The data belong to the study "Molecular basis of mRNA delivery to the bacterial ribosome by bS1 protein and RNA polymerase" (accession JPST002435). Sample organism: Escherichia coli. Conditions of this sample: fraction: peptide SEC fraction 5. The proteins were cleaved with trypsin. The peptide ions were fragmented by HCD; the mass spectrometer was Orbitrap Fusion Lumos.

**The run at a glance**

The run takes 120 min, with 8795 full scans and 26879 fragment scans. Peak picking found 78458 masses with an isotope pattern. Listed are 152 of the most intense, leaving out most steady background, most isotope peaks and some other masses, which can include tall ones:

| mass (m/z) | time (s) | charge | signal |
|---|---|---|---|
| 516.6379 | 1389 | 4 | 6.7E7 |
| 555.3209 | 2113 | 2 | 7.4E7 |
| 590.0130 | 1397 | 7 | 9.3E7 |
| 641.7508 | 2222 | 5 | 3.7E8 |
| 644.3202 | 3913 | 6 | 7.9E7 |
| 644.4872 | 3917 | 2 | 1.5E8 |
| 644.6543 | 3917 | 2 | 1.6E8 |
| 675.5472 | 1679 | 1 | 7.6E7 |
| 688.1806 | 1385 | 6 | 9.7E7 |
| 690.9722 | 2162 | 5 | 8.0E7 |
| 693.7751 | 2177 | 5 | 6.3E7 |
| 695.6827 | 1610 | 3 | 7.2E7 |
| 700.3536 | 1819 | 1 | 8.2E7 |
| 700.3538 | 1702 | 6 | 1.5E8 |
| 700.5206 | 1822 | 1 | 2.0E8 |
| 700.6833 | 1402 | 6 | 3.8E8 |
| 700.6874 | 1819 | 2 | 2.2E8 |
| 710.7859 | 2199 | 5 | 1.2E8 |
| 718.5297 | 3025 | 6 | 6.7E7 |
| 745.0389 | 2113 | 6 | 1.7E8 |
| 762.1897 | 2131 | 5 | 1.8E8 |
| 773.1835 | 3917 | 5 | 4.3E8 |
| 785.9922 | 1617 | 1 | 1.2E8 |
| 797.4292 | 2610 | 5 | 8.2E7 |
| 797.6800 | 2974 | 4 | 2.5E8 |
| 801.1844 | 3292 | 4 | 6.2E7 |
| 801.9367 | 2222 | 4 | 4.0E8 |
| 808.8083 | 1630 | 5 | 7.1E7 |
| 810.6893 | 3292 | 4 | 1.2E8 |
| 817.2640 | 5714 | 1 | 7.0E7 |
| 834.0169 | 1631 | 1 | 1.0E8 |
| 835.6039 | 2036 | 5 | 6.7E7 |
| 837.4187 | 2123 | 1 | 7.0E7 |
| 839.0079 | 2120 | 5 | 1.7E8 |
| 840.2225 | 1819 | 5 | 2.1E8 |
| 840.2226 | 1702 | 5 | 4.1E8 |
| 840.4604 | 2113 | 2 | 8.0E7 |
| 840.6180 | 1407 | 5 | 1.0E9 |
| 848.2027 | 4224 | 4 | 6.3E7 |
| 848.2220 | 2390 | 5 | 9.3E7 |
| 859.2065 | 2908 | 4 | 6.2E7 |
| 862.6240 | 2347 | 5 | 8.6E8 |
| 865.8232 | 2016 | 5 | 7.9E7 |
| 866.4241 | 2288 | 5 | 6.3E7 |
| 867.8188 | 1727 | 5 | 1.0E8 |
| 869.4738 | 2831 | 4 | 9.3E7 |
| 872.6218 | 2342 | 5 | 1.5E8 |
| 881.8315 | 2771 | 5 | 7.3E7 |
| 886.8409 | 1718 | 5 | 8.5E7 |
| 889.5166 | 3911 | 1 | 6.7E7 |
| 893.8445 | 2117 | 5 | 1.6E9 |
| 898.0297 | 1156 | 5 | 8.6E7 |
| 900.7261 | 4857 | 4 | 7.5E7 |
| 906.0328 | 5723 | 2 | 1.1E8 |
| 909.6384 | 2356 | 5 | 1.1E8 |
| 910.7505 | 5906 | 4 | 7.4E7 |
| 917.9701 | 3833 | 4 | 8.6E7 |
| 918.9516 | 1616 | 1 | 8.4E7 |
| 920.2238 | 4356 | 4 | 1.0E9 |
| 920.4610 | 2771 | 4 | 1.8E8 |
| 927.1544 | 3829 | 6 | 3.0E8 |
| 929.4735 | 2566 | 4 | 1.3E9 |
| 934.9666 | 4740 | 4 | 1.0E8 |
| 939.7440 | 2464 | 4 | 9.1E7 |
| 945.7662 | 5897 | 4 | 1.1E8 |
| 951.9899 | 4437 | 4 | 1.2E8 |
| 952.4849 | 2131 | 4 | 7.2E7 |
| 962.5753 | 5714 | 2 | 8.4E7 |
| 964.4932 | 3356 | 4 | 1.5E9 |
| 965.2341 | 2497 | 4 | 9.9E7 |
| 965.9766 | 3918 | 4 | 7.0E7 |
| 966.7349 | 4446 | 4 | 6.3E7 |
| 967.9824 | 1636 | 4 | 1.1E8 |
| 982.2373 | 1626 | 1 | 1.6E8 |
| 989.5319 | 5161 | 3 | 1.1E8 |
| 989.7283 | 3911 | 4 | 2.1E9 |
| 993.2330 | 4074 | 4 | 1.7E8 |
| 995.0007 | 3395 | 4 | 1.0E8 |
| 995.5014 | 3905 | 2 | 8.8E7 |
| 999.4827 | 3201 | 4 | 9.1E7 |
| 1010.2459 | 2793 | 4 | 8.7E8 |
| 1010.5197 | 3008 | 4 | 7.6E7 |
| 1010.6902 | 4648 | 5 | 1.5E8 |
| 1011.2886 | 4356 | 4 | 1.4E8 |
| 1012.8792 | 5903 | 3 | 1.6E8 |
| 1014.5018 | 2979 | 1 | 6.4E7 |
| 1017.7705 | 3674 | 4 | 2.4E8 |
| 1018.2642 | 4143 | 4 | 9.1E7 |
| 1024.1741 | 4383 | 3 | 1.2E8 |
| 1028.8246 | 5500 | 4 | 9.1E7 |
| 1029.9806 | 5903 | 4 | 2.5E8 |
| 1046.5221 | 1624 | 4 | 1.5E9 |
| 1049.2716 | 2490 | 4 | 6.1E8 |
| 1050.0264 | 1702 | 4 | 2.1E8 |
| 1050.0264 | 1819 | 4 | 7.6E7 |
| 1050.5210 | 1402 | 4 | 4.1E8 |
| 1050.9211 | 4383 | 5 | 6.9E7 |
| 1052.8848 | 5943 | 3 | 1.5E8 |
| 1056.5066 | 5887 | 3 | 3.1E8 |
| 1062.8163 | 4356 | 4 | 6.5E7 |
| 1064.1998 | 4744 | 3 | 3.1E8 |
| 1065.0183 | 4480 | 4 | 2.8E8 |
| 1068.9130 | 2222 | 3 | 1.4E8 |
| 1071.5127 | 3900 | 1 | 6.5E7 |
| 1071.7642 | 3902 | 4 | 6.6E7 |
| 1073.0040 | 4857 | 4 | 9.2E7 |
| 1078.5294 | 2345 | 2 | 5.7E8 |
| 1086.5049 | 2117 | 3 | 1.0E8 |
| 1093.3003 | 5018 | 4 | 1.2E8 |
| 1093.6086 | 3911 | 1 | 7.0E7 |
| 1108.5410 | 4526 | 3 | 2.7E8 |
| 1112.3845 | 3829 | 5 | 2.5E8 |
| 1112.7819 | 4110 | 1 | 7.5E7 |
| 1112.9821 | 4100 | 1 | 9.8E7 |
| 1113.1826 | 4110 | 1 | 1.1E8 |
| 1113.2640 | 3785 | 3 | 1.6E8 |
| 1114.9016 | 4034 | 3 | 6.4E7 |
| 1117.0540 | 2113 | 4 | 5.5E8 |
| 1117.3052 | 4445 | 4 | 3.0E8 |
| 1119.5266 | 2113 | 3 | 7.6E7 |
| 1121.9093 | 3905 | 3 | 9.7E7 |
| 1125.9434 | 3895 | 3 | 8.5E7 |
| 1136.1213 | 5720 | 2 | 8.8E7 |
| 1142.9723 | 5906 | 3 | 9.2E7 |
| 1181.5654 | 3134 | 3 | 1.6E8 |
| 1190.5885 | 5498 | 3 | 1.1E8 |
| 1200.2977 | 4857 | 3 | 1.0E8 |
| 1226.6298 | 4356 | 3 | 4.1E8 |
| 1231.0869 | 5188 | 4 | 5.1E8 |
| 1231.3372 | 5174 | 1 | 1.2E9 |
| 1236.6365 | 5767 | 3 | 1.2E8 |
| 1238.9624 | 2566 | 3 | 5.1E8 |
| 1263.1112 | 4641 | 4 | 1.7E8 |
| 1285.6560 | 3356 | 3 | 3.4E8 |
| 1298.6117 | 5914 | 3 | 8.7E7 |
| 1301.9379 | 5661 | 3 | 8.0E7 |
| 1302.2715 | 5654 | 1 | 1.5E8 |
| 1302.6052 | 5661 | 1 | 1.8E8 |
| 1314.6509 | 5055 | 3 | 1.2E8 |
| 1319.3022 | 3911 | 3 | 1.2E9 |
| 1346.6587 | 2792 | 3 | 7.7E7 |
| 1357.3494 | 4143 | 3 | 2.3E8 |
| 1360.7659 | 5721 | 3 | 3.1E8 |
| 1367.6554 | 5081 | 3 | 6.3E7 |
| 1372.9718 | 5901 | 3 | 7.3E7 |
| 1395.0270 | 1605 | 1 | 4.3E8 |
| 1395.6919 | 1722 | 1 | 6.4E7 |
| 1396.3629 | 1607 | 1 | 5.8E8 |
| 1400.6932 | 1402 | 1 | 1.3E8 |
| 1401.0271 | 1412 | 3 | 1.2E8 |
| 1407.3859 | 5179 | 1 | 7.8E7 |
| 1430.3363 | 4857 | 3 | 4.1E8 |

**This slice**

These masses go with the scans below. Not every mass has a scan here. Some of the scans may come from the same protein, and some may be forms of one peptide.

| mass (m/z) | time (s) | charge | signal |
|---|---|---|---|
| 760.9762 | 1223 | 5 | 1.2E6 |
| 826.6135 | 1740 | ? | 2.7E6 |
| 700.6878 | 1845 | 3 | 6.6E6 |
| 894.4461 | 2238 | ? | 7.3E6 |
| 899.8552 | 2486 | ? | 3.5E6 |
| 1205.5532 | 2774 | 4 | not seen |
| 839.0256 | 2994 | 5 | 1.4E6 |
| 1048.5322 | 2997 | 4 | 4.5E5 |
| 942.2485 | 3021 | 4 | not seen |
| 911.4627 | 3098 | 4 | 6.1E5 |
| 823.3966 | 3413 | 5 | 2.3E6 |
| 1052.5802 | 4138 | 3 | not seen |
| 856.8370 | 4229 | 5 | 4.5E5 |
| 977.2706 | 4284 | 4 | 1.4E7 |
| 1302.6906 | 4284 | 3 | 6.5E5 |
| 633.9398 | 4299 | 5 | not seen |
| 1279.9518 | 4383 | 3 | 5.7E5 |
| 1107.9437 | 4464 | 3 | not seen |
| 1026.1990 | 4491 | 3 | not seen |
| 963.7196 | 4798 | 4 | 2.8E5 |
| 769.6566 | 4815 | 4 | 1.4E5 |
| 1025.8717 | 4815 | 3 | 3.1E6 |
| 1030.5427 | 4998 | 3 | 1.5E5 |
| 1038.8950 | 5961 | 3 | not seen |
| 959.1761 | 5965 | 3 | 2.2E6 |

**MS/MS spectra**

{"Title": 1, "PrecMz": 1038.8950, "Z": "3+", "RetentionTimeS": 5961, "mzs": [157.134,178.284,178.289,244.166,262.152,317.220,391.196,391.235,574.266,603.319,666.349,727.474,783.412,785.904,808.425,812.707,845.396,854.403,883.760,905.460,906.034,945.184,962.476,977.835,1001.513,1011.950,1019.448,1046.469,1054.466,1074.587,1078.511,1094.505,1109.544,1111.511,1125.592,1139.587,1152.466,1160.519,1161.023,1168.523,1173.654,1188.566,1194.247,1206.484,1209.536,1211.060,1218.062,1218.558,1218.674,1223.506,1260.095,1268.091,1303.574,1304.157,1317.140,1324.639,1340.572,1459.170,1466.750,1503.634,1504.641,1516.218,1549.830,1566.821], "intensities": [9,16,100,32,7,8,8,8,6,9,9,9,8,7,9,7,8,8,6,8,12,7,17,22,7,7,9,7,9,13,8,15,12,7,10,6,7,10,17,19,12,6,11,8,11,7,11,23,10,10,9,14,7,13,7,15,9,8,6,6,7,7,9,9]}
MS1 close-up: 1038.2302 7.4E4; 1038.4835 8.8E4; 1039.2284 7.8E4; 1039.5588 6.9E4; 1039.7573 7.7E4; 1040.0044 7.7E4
Potential peptides:
1. (pyro)-QKVVSIGDINVANDLPFVLFGGMNVLESR [60%]
From: 2-dehydro-3-deoxyphosphooctonate aldolase (kdsA, Q8XDE7), if the peptide is right
Annotated peaks:
262.152  y2+
391.196  y3+
783.412  y14++
905.460  y8+
962.476  y9+
1109.544  y10+
1125.592  b22-NH3++
1549.830  b15+

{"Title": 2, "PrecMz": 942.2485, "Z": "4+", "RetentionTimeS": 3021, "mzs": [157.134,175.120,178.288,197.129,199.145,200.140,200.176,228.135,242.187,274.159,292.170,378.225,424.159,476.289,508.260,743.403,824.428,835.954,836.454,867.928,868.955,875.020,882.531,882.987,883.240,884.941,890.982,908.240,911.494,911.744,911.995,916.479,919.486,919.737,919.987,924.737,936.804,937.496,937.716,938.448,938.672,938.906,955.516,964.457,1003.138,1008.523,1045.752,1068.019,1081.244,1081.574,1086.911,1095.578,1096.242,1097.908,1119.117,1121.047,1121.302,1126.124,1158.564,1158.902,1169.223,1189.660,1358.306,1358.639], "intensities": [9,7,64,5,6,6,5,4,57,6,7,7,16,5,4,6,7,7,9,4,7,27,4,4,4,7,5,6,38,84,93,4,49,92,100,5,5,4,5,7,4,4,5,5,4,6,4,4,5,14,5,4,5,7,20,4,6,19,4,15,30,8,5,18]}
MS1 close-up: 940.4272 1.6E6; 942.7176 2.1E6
Potential peptides: unidentified

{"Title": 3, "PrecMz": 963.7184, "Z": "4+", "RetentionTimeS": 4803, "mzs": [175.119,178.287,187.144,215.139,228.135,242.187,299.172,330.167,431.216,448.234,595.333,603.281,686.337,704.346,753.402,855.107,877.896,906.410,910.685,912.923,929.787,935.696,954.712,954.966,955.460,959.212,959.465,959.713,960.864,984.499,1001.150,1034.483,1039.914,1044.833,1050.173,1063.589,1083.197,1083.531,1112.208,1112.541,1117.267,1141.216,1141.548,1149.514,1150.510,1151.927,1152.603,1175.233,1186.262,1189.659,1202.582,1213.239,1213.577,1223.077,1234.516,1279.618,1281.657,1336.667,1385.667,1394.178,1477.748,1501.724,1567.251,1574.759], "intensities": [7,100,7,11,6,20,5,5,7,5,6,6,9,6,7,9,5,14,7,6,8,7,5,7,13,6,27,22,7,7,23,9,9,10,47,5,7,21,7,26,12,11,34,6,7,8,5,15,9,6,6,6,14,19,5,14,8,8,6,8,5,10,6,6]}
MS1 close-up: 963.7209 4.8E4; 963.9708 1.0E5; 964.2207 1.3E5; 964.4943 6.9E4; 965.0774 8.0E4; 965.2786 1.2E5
Potential peptides:
1. ITDTSSVFNTDLLYTIE(me)LGHGLNVAEC(cam)MAHSAMAR [40%]
From: Fumarate reductase flavoprotein subunit (frdA, P00363), if the peptide is right
Annotated peaks:
175.119  y1+
187.144  a2+
215.139  b2+
228.135  int(LN)
330.167  b3+
431.216  b4+
448.234  y4+
686.337  b7-H2O+
704.346  b7+
877.896  y16++
906.410  y17++
959.212  parent-H2O++++
959.465  parent-NH3++++
959.713  parent-NH3++++ isotope
1001.150  y27+++
1034.483  y19++
1050.173  y28+++
1083.197  y29+++
1083.531  y29+++ isotope
1112.208  y30+++
1112.541  y30+++ isotope
1141.216  y31+++
1141.548  y21++
1213.239  y33+++
1213.577  y33+++ isotope
1223.077  y22++
1234.516  y11+
1279.618  y23++
1336.667  b25-NH3++
1574.759  y28++

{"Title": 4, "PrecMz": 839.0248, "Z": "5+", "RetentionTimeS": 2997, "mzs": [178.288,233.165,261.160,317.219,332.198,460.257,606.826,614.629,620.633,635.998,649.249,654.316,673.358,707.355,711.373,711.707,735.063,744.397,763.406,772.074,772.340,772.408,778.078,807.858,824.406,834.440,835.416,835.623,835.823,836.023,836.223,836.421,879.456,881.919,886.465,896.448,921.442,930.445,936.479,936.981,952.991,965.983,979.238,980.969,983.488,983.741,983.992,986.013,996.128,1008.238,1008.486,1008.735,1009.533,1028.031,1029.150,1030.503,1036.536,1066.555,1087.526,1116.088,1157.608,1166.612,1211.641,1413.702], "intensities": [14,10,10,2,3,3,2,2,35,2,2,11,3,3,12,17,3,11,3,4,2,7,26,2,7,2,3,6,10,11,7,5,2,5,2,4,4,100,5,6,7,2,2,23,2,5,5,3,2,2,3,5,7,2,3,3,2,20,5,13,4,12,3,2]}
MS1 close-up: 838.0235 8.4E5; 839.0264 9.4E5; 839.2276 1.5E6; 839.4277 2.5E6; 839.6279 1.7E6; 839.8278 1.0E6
Potential peptides:
1. LFAQGTSLDLSHPHVMGILNVTPDSFSDGGTHNSLIDAVK [90%]
From: Dihydropteroate synthase (folP, P0AC13)
Annotated peaks:
233.165  a2+
261.160  b2+
317.219  y3+
332.198  b3+
460.257  b4+
620.633  y18+++
649.249  int(PDSFSD)
654.316  y19+++
673.358  b19+++
707.355  y14++
711.373  b20+++
711.707  b20+++ isotope
744.397  b21+++
778.078  b22+++
824.406  y16++
835.416  parent-H2O^5
835.623  parent-NH3^5
835.823  parent-NH3^5 isotope
836.023  parent-NH3^5 2nd isotope
836.223  parent-NH3^5 3rd isotope
881.919  y17++
896.448  b17++
921.442  y18-H2O++
930.445  y18++
952.991  b18++
980.969  y19++
1009.533  b19++
1030.503  y20++
1066.555  b20++
1087.526  y21++
1116.088  b21++
1157.608  b22-H2O++
1166.612  b22++
1211.641  y12+
1413.702  y14+

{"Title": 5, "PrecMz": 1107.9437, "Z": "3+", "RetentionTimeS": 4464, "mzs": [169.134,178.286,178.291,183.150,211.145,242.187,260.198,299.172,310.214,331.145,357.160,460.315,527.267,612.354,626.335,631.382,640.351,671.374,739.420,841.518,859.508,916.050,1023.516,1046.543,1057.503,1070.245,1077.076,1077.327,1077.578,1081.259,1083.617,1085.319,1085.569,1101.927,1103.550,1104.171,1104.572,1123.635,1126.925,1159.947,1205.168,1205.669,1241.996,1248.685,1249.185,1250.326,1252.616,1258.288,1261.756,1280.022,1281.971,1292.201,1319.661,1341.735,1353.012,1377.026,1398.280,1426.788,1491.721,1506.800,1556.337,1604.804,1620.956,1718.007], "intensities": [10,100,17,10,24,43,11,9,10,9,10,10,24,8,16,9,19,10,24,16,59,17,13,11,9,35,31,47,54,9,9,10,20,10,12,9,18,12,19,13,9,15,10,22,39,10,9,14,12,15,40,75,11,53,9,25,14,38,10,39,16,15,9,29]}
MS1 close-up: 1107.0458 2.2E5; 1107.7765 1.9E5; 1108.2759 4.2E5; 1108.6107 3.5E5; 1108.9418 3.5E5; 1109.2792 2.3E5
Potential peptides:
1. IPVC(cam)GLVSSYNATELPPGPDRLPLLMATVLK [90%]
From: NADPH-dependent curcumin reductase (curA, P76113)
Annotated peaks:
183.150  a2+
211.145  b2+
242.187  y2-H2O+
260.198  y2+
310.214  b3+
331.145  int(C(cam)GL)
357.160  int(PVC(cam))
460.315  y4+
527.267  b5+
612.354  a6+
626.335  int(PVC(cam)GLV)
640.351  b6+
739.420  b7+
859.508  y16++
916.050  y17++
1070.245  y30+++
1101.927  parent-H2O+++
1103.550  b21-H2O++
1123.635  y21++
1205.168  y22++
1205.669  y22++ isotope
1248.685  y23++
1249.185  y23++ isotope
1292.201  y24++
1341.735  y25++
1398.280  y26++
1426.788  y27++
1491.721  b14+
1506.800  y28++
1556.337  y29++
1604.804  b15+
1620.956  y15+
1718.007  y16+

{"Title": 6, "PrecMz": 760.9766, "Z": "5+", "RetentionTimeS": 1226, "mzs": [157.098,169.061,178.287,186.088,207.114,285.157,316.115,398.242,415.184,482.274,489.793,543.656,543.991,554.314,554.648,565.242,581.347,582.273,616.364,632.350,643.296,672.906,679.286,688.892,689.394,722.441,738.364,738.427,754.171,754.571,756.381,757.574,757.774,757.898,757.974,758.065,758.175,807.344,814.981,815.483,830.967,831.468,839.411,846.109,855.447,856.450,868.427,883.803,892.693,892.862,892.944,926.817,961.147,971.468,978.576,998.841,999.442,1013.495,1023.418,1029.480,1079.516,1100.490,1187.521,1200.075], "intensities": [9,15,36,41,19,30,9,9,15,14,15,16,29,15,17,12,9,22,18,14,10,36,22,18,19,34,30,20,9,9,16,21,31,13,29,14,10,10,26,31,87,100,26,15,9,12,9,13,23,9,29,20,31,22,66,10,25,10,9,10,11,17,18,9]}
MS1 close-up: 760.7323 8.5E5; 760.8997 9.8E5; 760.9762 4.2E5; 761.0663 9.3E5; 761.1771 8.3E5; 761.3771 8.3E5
Potential peptides:
1. AYVGVDPVKEPIPVRPTAHYTMGGIETDQNC(cam)ETR [60%]
From: Fumarate reductase flavoprotein subunit (frdA, P00363), if the peptide is right
Annotated peaks:
207.114  a2+
565.242  y4+
679.286  y5+
757.574  parent-NH3^5
757.774  parent-NH3^5 isotope
757.974  parent-NH3^5 2nd isotope
758.175  parent-NH3^5 3rd isotope
807.344  y6+
846.109  b24+++
883.803  b25+++
926.817  b26+++
998.841  b28+++
1023.418  y8+

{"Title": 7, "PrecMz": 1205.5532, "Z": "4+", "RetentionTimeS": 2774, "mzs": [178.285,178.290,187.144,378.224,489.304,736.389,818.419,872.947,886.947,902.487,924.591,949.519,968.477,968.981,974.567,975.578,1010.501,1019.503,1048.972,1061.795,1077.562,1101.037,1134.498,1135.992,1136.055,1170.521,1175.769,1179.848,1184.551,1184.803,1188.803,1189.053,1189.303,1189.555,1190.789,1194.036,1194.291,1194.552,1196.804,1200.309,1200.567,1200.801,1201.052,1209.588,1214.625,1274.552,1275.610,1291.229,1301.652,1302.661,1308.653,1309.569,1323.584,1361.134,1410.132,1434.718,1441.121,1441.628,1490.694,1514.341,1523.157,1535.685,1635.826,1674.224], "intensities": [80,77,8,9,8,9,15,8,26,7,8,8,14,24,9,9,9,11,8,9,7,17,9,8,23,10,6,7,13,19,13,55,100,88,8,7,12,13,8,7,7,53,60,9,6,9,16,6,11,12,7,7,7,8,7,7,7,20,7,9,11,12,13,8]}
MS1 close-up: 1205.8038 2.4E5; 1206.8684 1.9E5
Potential peptides: unidentified

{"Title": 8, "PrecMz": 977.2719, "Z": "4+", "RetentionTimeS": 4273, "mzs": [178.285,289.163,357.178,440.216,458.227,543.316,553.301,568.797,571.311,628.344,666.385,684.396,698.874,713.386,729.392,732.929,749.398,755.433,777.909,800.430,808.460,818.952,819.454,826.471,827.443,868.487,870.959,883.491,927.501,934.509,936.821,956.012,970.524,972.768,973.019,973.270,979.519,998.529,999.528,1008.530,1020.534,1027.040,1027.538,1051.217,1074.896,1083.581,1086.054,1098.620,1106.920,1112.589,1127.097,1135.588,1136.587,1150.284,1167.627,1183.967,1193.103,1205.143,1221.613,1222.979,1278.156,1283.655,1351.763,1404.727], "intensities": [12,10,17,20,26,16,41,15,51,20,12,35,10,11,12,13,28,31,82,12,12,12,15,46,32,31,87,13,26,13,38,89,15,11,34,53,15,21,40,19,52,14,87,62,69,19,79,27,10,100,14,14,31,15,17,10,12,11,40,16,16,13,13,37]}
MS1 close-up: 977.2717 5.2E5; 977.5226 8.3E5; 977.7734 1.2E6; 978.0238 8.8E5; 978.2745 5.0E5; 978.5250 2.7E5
Potential peptides:
1. AGIDTIIAAGSKPGVIGDVMEGISVGTLFHAQATPLENR [99%]
From: Glutamate 5-kinase (proB, P0A7B7)
Annotated peaks:
289.163  y2+
357.178  b4+
440.216  b5-H2O+
458.227  b5+
543.316  a6+
553.301  b6-H2O+
568.797  y10++
571.311  b6+
628.344  y5+
666.385  b7-H2O+
684.396  b7+
698.874  y12++
729.392  y6+
732.929  b16++
749.398  y13++
755.433  b8+
777.909  y14++
800.430  y7+
808.460  b9-H2O+
818.952  b18++
819.454  b18++ isotope
826.471  b9+
827.443  y15++
868.487  b19++
870.959  y16++
883.491  b10+
927.501  y17++
936.821  y27+++
956.012  y18++
970.524  b11+
972.768  parent-H2O++++
973.019  parent-NH3++++
973.270  parent-NH3++++ isotope
979.519  y28+++
998.529  b21++
999.528  y9+
1008.530  y29+++
1020.534  y19++
1027.040  b22++
1027.538  y30+++
1051.217  y31+++
1074.896  y32+++
1083.581  b23++
1086.054  y20++
1098.620  b12+
1112.589  y33+++
1127.097  b24++
1135.588  y21++
1136.587  y10+
1150.284  y34+++
1167.627  b25-H2O++
1183.967  y35+++
1193.103  y22++
1205.143  b26++
1221.613  y23++
1278.156  y24++
1283.655  y11+
1351.763  b15+
1404.727  y27++

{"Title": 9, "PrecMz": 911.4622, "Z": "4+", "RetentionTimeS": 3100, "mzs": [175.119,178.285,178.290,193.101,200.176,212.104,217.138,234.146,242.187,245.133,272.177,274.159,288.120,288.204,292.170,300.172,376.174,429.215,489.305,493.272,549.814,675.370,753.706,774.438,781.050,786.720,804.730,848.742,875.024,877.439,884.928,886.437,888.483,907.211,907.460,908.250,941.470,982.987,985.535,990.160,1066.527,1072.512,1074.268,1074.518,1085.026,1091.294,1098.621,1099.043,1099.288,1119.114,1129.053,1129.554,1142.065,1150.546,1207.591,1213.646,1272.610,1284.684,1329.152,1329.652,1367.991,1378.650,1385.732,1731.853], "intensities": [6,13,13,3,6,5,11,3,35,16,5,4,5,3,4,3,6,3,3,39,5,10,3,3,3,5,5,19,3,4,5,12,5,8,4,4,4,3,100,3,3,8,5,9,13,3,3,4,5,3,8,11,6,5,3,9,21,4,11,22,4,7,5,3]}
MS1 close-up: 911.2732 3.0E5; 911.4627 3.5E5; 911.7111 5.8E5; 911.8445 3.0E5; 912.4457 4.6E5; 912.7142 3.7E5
Potential peptides: none found

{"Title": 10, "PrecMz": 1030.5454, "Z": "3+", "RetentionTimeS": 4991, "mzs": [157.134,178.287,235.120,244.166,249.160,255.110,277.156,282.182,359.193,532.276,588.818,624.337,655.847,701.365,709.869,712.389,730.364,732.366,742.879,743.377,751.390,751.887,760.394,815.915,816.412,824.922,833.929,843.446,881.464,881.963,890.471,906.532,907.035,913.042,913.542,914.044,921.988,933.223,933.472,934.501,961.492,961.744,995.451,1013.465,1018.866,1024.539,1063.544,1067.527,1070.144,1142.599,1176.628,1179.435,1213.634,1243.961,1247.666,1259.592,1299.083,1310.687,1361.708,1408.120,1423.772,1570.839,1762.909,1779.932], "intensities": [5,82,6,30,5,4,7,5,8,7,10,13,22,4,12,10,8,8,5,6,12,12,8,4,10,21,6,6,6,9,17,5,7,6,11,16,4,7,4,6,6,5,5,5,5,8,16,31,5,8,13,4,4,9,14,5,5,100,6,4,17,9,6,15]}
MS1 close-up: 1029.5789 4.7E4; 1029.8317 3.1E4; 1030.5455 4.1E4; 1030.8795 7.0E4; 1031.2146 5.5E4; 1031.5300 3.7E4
Potential peptides:
1. HPLAVSSLEELANGTFLPAIGEIDE(me)LDPK [60%]
2. HPLAVSSLEELANGTFLPAIGEID(me)ELDPK [25%]
From: 2-oxoglutarate dehydrogenase E1 component (sucA, P0AFG5)
Annotated peaks (first sequence):
235.120  b2+
244.166  y2+
282.182  int(PLA)
359.193  y3+
532.276  b10++
588.818  b11++
624.337  b12++
655.847  y12++
709.869  b14++
712.389  y13++
730.364  y6+
751.390  b15-H2O++
751.887  b15-H2O++ isotope
760.394  b15++
824.922  b16-H2O++
833.929  b16++
843.446  y7+
881.464  b17-H2O++
881.963  b17-NH3++
890.471  b17++
921.988  y17++
934.501  b9+
1024.539  parent-H2O+++
1063.544  b10+
1142.599  y10+
1176.628  b11+
1213.634  y11+
1247.666  b12+
1310.687  y12+
1361.708  b13+
1423.772  y13+
1570.839  y14+
1762.909  b17-NH3+
1779.932  b17+

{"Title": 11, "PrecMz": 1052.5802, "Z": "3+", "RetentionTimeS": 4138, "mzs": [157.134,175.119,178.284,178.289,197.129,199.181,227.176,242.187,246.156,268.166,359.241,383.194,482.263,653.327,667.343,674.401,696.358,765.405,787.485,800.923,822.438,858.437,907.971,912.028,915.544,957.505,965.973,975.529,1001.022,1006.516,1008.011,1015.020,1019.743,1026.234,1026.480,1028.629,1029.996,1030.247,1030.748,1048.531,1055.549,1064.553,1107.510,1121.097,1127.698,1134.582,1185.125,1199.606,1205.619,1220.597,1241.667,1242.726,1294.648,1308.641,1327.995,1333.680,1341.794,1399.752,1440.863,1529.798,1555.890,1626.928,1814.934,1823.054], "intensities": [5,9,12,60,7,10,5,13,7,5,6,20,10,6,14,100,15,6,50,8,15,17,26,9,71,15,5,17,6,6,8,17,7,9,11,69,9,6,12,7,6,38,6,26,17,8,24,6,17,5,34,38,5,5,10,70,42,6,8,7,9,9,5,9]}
Potential peptides: not identified

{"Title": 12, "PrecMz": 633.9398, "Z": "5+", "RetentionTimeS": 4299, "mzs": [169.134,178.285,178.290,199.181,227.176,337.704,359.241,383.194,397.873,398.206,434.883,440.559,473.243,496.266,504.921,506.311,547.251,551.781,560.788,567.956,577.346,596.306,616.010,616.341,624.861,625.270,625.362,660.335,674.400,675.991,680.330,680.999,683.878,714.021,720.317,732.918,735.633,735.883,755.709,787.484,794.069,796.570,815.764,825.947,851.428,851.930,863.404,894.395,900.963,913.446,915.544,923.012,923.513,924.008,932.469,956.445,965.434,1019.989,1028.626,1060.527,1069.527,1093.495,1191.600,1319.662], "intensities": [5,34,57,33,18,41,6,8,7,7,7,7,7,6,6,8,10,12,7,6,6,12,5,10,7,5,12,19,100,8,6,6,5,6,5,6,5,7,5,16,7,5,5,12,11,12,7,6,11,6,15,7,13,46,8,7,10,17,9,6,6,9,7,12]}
Potential peptides:
1. IITDVHEPSQAQPVADVVDVIQLPAFLAR plus an aluminium ion in place of three protons (+23.958 Da), site not determined [90%]
From: 2-dehydro-3-deoxyphosphooctonate aldolase (kdsA, Q8XDE7)
Annotated peaks:
199.181  a2+
227.176  b2+
337.704  y6++
359.241  y3+
383.194  int(PVAD)
506.311  y4+
551.781  b10-H2O++
560.788  b10++
577.346  y5+
596.306  b11++
660.335  b12++
674.400  y6+
732.918  y13++
787.484  y7+
825.947  y15++
851.428  b16++
851.930  b16++ isotope
900.963  b17++
915.544  y8+
924.008  y17++
1019.989  b19++
1028.626  y9+
1060.527  b20-H2O++
1069.527  b20++
1191.600  b11+
1319.662  b12+

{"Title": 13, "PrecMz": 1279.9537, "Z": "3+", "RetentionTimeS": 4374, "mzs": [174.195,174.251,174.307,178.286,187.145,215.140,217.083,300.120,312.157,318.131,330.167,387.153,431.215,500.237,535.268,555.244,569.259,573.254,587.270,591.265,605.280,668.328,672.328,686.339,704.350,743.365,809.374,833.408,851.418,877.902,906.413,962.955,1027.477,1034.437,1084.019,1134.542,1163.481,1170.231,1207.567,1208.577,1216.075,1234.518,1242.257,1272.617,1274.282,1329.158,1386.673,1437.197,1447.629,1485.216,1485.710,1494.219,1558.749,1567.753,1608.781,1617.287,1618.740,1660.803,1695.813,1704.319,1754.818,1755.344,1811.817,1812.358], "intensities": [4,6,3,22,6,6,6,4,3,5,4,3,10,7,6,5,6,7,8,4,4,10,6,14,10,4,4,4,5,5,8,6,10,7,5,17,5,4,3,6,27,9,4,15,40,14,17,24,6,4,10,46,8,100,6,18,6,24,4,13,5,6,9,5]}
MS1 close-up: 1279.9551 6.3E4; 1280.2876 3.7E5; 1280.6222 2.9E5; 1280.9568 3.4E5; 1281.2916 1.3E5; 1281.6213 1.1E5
Potential peptides:
1. ITDTSSVFNTDLLYTIELGHGLNVAEC(cam)MAHSAMAR [99%]
From: Fumarate reductase flavoprotein subunit (frdA, P00363)
Annotated peaks:
187.145  a2+
215.140  b2+
217.083  int(TD)
300.120  int(TDT-H2O)
312.157  b3-H2O+
318.131  int(TDT)
330.167  b3+
431.215  b4+
500.237  b5-H2O+
535.268  y5+
587.270  b6-H2O+
605.280  b6+
672.328  y6+
686.339  b7-H2O+
704.350  b7+
743.365  y7+
809.374  y15++
833.408  b8-H2O+
851.418  b8+
877.902  y16++
906.413  y17++
962.955  y18++
1027.477  y19++
1034.437  y9+
1084.019  y20++
1134.542  y21++
1163.481  y10+
1170.231  y32+++
1207.567  y22-NH3++
1208.577  y33+++
1216.075  y22++
1234.518  y11+
1242.257  y34+++
1272.617  y23++
1274.282  parent-NH3+++
1329.158  y24++
1386.673  y25++
1437.197  y26++
1447.629  y13+
1485.216  y27-H2O++
1485.710  y27-NH3++
1494.219  y27++
1558.749  y28-H2O++
1567.753  y28++
1608.781  y29-NH3++
1617.287  y29++
1660.803  y30++
1695.813  b31++
1704.319  y31++
1811.817  y17+
1812.358  y33++

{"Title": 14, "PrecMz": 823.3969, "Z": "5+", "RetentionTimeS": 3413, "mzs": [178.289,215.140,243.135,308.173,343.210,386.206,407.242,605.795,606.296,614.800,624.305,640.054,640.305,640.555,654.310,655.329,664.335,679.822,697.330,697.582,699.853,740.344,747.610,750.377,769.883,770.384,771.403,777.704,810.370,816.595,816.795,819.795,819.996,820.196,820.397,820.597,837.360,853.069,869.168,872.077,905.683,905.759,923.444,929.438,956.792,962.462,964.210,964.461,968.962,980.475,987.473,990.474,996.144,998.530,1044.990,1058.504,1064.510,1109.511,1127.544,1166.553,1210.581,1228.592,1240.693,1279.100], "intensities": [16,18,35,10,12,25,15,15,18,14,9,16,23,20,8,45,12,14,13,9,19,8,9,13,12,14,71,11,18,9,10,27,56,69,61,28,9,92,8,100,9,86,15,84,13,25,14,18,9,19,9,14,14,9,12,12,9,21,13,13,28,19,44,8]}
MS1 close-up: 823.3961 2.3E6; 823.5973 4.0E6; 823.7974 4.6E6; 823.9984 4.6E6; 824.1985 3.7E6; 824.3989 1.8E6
Potential peptides:
1. IESFFGELGFTVATGPEIEDDYHNFDALNIPGHHPAR [99%]
From: Phenylalanine--tRNA ligase alpha subunit (pheS, P67037)
Annotated peaks:
215.140  a2+
243.135  b2+
343.210  y3+
386.206  y7++
606.296  b5-H2O+
624.305  b5+
771.403  y7+
777.704  y20+++
810.370  b7+
819.795  parent-H2O^5
819.996  parent-NH3^5
820.196  parent-NH3^5 isotope
820.397  parent-NH3^5 2nd isotope
820.597  parent-NH3^5 3rd isotope
853.069  y22+++
872.077  y23+++
905.759  y24+++
929.438  y25+++
962.462  y26+++
980.475  b9+
987.473  y17++
996.144  y27+++
998.530  y9+
1044.990  y18++
1109.511  y19++
1127.544  b10+
1210.581  b11-H2O+
1228.592  b11+
1279.100  y22++

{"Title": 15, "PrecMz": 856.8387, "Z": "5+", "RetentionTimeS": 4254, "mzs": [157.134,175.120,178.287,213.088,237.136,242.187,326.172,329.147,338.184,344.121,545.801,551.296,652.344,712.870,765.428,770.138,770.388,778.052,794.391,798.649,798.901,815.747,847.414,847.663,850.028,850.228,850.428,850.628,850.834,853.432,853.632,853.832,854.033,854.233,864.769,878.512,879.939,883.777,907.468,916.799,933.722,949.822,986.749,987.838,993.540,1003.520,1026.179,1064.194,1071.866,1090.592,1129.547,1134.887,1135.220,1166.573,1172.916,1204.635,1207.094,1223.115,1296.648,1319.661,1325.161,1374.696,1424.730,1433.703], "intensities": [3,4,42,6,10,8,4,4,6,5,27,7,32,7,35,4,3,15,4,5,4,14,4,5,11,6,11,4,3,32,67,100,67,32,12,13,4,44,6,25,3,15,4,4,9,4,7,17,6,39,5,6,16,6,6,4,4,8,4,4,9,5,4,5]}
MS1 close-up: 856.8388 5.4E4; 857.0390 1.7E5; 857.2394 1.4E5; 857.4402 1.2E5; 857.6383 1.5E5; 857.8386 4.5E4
Potential peptides:
1. VHDLDGNLIFAHNLDRDIASDLFGVVNDNPDIITNVYR [90%]
From: Pyridoxal phosphate phosphatase YigL (yigL, Q8X8L6)
Annotated peaks:
175.120  y1+
213.088  int(PD)
237.136  b2+
326.172  int(PDI)
329.147  int(VND)
338.184  y2+
344.121  int(NDN)
545.801  y9++
551.296  y4+
652.344  y5+
765.428  y6+
778.052  b21+++
815.747  b22+++
853.432  parent-NH3^5
853.632  parent-NH3^5 isotope
853.832  parent-NH3^5 2nd isotope
854.033  parent-NH3^5 3rd isotope
864.769  b23+++
878.512  y7+
883.777  b24+++
916.799  b25+++
949.822  b26+++
987.838  b27+++
993.540  y8+
1026.179  b28+++
1064.194  b29+++
1090.592  y9+
1134.887  b31+++
1135.220  b31+++ isotope
1166.573  b21++
1204.635  y10+
1223.115  b22++
1296.648  b23++
1319.661  y11+
1325.161  b24++
1374.696  b25++
1433.703  y12+

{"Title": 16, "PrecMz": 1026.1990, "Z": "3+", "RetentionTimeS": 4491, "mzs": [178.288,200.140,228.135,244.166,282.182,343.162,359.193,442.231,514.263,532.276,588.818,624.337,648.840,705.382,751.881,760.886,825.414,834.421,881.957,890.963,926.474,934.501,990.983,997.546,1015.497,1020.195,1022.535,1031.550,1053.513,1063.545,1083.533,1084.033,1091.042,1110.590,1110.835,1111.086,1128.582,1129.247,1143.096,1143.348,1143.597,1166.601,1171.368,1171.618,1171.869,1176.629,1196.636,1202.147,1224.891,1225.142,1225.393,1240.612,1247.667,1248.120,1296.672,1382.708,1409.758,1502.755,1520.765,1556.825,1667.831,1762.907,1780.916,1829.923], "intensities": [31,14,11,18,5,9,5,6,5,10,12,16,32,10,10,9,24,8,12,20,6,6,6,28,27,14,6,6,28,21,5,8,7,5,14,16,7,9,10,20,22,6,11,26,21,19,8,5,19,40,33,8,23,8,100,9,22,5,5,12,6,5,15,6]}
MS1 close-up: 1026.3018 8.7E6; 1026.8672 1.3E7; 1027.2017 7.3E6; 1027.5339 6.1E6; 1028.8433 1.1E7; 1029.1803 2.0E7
Potential peptides:
1. HPLAVSSLEELAN(deam)GTFLPAIGEIDELDPK [85%]
From: 2-oxoglutarate dehydrogenase E1 component (sucA, P0AFG5)
Annotated peaks:
244.166  y2+
282.182  int(PLA)
359.193  y3+
532.276  b10++
588.818  b11++
624.337  b12++
648.840  y12++
705.382  y13++
751.881  b15-H2O++
760.886  b15++
825.414  b16-H2O++
834.421  b16++
881.957  b17-H2O++
890.963  b17++
934.501  b9+
1015.497  y9+
1020.195  parent-H2O+++
1022.535  b20-H2O++
1031.550  b20++
1063.545  b10+
1128.582  y10+
1176.629  b11+
1247.667  b12+
1296.672  y12+
1409.758  y13+
1502.755  b15-H2O+
1520.765  b15+
1556.825  y14+
1667.831  b16+
1762.907  b17-H2O+
1780.916  b17+
1829.923  y17+

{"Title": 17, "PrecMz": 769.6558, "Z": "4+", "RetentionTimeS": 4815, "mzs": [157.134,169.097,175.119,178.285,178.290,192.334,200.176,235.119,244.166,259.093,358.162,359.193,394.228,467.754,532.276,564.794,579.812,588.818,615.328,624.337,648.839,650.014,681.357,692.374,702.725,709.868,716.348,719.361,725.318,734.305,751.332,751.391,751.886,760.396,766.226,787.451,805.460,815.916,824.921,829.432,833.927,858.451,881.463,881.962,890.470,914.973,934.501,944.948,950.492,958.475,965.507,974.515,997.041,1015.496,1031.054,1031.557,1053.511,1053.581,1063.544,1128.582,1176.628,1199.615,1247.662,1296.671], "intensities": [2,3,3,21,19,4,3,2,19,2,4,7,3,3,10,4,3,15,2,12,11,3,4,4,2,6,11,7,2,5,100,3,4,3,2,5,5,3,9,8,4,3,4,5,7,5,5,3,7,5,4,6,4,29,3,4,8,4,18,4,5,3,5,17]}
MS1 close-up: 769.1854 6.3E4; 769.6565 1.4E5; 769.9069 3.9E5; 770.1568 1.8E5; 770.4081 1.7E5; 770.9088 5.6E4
Relative to scan 16, the neutral mass is about 0.98 Da lighter. Recurring here: that scan's b12+, b12++, y2+, y3+, y9+, y10+, y12+ and y12++. Moved by the same mass, divided by the ion's charge: that scan's b15++ to 760.396, b16++ to 833.927, b17++ to 890.470, b20++ to 1031.054.
Potential peptides:
1. HPLAVSSLEELANGTFLPAIGEIDELDPK [99%]
From: 2-oxoglutarate dehydrogenase E1 component (sucA, P0AFG5)
Annotated peaks:
169.097  int(PA)
235.119  b2+
244.166  y2+
259.093  int(EE)
358.162  int(EID)
359.193  y3+
394.228  b8-H2O++
467.754  b9++
532.276  b10++
564.794  y10++
579.812  b11-H2O++
588.818  b11++
615.328  b12-H2O++
624.337  b12++
648.839  y12++
681.357  b13++
692.374  b7+
709.868  b14++
716.348  y6+
751.391  b15-H2O++
751.886  b15-NH3++
760.396  b15++
787.451  b8-H2O+
805.460  b8+
824.921  b16-H2O++
829.432  y7+
833.927  b16++
881.463  b17-H2O++
881.962  b17-NH3++
890.470  b17++
914.973  y17++
934.501  b9+
950.492  y18++
958.475  y8+
965.507  b19-H2O++
974.515  b19++
1015.496  y9+
1031.054  b20++
1031.557  b20++ isotope
1063.544  b10+
1128.582  y10+
1176.628  b11+
1199.615  y11+
1247.662  b12+
1296.671  y12+

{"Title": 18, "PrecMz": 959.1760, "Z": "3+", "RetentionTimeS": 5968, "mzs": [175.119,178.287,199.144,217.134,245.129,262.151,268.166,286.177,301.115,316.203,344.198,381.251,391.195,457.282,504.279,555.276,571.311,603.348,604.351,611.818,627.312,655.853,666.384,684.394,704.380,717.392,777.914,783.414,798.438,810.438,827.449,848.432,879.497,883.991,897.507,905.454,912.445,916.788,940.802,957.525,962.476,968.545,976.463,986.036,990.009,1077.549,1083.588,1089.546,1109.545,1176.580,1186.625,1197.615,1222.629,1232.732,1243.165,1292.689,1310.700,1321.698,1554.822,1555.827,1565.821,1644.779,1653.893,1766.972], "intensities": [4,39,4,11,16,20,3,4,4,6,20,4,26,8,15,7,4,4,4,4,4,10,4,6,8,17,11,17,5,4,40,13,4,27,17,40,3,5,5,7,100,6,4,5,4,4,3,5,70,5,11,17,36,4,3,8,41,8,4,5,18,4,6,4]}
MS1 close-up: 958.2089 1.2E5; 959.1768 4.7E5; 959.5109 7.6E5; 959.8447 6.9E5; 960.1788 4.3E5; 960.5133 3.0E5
Potential peptides:
1. VVSIGDINVANDLPFVLFGGMNVLESR [99%]
From: 2-dehydro-3-deoxyphosphooctonate aldolase (kdsA, Q8XDE7)
Annotated peaks:
175.119  y1+
199.144  b2+
217.134  int(PF-CO)
245.129  int(PF)
262.151  y2+
268.166  b3-H2O+
286.177  b3+
301.115  int(AND)
344.198  int(PFV)
381.251  b4-H2O+
391.195  y3+
457.282  int(LPFV)
504.279  y4+
555.276  y10++
571.311  b6+
603.348  y5+
604.351  int(PFVLF)
611.818  y11++
666.384  b7-H2O+
684.394  b7+
717.392  y6+
783.414  y14++
798.438  b8+
848.432  y7+
879.497  b9-H2O+
897.507  b9+
905.454  y8+
962.476  y9+
968.545  b10+
990.009  y18++
1109.545  y10+
1197.615  b12+
1222.629  y11+
1292.689  b13-H2O+
1310.700  b13+
1321.698  y12+
1554.822  b15+
1555.827  b15+ isotope
1565.821  y14+
1653.893  b16+
1766.972  b17+

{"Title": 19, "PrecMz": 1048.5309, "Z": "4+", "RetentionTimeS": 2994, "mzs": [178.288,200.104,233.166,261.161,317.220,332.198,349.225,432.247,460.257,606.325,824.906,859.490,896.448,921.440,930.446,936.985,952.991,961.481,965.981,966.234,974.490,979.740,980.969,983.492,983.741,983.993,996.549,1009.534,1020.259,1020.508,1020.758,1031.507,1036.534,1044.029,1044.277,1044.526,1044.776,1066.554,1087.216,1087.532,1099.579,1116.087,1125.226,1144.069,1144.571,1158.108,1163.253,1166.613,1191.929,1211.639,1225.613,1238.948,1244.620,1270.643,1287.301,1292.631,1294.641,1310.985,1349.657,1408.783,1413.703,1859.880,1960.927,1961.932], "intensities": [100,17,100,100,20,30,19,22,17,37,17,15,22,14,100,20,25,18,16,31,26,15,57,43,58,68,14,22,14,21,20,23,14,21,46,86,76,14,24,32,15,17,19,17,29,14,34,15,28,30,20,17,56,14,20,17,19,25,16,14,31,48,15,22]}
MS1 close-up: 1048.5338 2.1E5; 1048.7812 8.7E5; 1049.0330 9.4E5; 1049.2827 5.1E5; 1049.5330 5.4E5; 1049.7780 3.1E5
Same neutral mass as scan 4, at another charge and at about the same time. Recurring here: that scan's b21++, b22++, y3+, y12+, y14+, y18++, y19++ and y21++.
Potential peptides:
1. LFAQGTSLDLSHPHVMGILNVTPDSFSDGGTHNSLIDAVK [99%]
From: Dihydropteroate synthase (folP, P0AC13)
Annotated peaks:
200.104  int(AQ)
233.166  a2+
261.161  b2+
317.220  y3+
332.198  b3+
432.247  y4+
460.257  b4+
606.325  y12++
859.490  y8+
896.448  b17++
921.440  y18-H2O++
930.446  y18++
952.991  b18++
974.490  y28+++
980.969  y19++
983.492  y38++++
983.741  y38++++ isotope
983.993  y38++++ 2nd isotope
996.549  y9+
1009.534  b19++
1020.259  y39++++
1020.508  y39++++ isotope
1020.758  y39++++ 2nd isotope
1044.029  parent-H2O++++
1044.277  parent-NH3++++
1044.526  parent-NH3++++ isotope
1044.776  parent-NH3++++ 2nd isotope
1066.554  b20++
1087.532  y21++
1116.087  b21++
1125.226  y32+++
1144.069  y22++
1144.571  y22++ isotope
1158.108  b22-NH3++
1166.613  b22++
1191.929  y34+++
1211.639  y12+
1225.613  y35+++
1244.620  y36+++
1270.643  b12+
1287.301  y37+++
1294.641  y25++
1310.985  y38+++
1413.703  y14+
1859.880  y18+
1960.927  y19+
1961.932  y19+ isotope

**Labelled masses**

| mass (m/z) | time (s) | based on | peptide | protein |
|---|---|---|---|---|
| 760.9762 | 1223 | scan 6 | AYVGVDPVKEPIPVRPTAHYTMGGIETDQNC(cam)ETR (uncertain) | frdA, if the peptide is right |
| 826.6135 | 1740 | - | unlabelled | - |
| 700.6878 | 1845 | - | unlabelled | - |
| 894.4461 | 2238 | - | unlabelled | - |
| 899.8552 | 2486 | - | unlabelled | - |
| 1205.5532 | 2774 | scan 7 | unlabelled | - |
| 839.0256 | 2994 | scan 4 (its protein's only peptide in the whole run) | LFAQGTSLDLSHPHVMGILNVTPDSFSDGGTHNSLIDAVK | folP (rests on one peptide) |
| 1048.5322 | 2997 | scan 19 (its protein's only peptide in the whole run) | LFAQGTSLDLSHPHVMGILNVTPDSFSDGGTHNSLIDAVK | folP (rests on one peptide) |
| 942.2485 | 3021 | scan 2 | unlabelled | - |
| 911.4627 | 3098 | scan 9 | unlabelled | - |
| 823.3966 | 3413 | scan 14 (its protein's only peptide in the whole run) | IESFFGELGFTVATGPEIEDDYHNFDALNIPGHHPAR | pheS (rests on one peptide) |
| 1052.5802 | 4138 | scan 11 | unlabelled | - |
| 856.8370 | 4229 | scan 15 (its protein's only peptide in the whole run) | VHDLDGNLIFAHNLDRDIASDLFGVVNDNPDIITNVYR | yigL (rests on one peptide) |
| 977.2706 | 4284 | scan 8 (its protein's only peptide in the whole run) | AGIDTIIAAGSKPGVIGDVMEGISVGTLFHAQATPLENR | proB (rests on one peptide) |
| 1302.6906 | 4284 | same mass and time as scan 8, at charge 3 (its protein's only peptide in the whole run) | AGIDTIIAAGSKPGVIGDVMEGISVGTLFHAQATPLENR | proB (rests on one peptide) |
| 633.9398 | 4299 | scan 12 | IITDVHEPSQAQPVADVVDVIQLPAFLAR with an aluminium ion in place of three protons (+23.958 Da) (unlocalised) | kdsA |
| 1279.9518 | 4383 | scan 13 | ITDTSSVFNTDLLYTIELGHGLNVAEC(cam)MAHSAMAR | frdA |
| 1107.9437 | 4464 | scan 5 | IPVC(cam)GLVSSYNATELPPGPDRLPLLMATVLK | curA |
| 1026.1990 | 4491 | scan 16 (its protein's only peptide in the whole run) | HPLAVSSLEELAN(deam)GTFLPAIGEIDELDPK | sucA (rests on one peptide) |
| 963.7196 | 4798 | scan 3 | ITDTSSVFNTDLLYTIE(me)LGHGLNVAEC(cam)MAHSAMAR (only a guess) | frdA, if the peptide is right |
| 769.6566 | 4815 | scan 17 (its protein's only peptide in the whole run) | HPLAVSSLEELANGTFLPAIGEIDELDPK | sucA (rests on one peptide) |
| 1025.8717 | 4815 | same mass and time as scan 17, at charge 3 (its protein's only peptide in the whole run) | HPLAVSSLEELANGTFLPAIGEIDELDPK | sucA (rests on one peptide) |
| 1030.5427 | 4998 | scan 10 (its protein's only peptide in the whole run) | HPLAVSSLEELANGTFLPAIGEIDE(me)LDPK (site uncertain) | sucA (rests on one peptide) |
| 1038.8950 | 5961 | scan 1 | (pyro)-QKVVSIGDINVANDLPFVLFGGMNVLESR (uncertain) | kdsA, if the peptide is right |
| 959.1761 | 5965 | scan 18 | VVSIGDINVANDLPFVLFGGMNVLESR | kdsA |

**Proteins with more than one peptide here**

- Scans 12 and 18: 2 peptides of 2-dehydro-3-deoxyphosphooctonate aldolase (kdsA, Q8XDE7). These scans cover residues 5-31 and 92-120 of its 284 residues. Scan 1 may belong here too.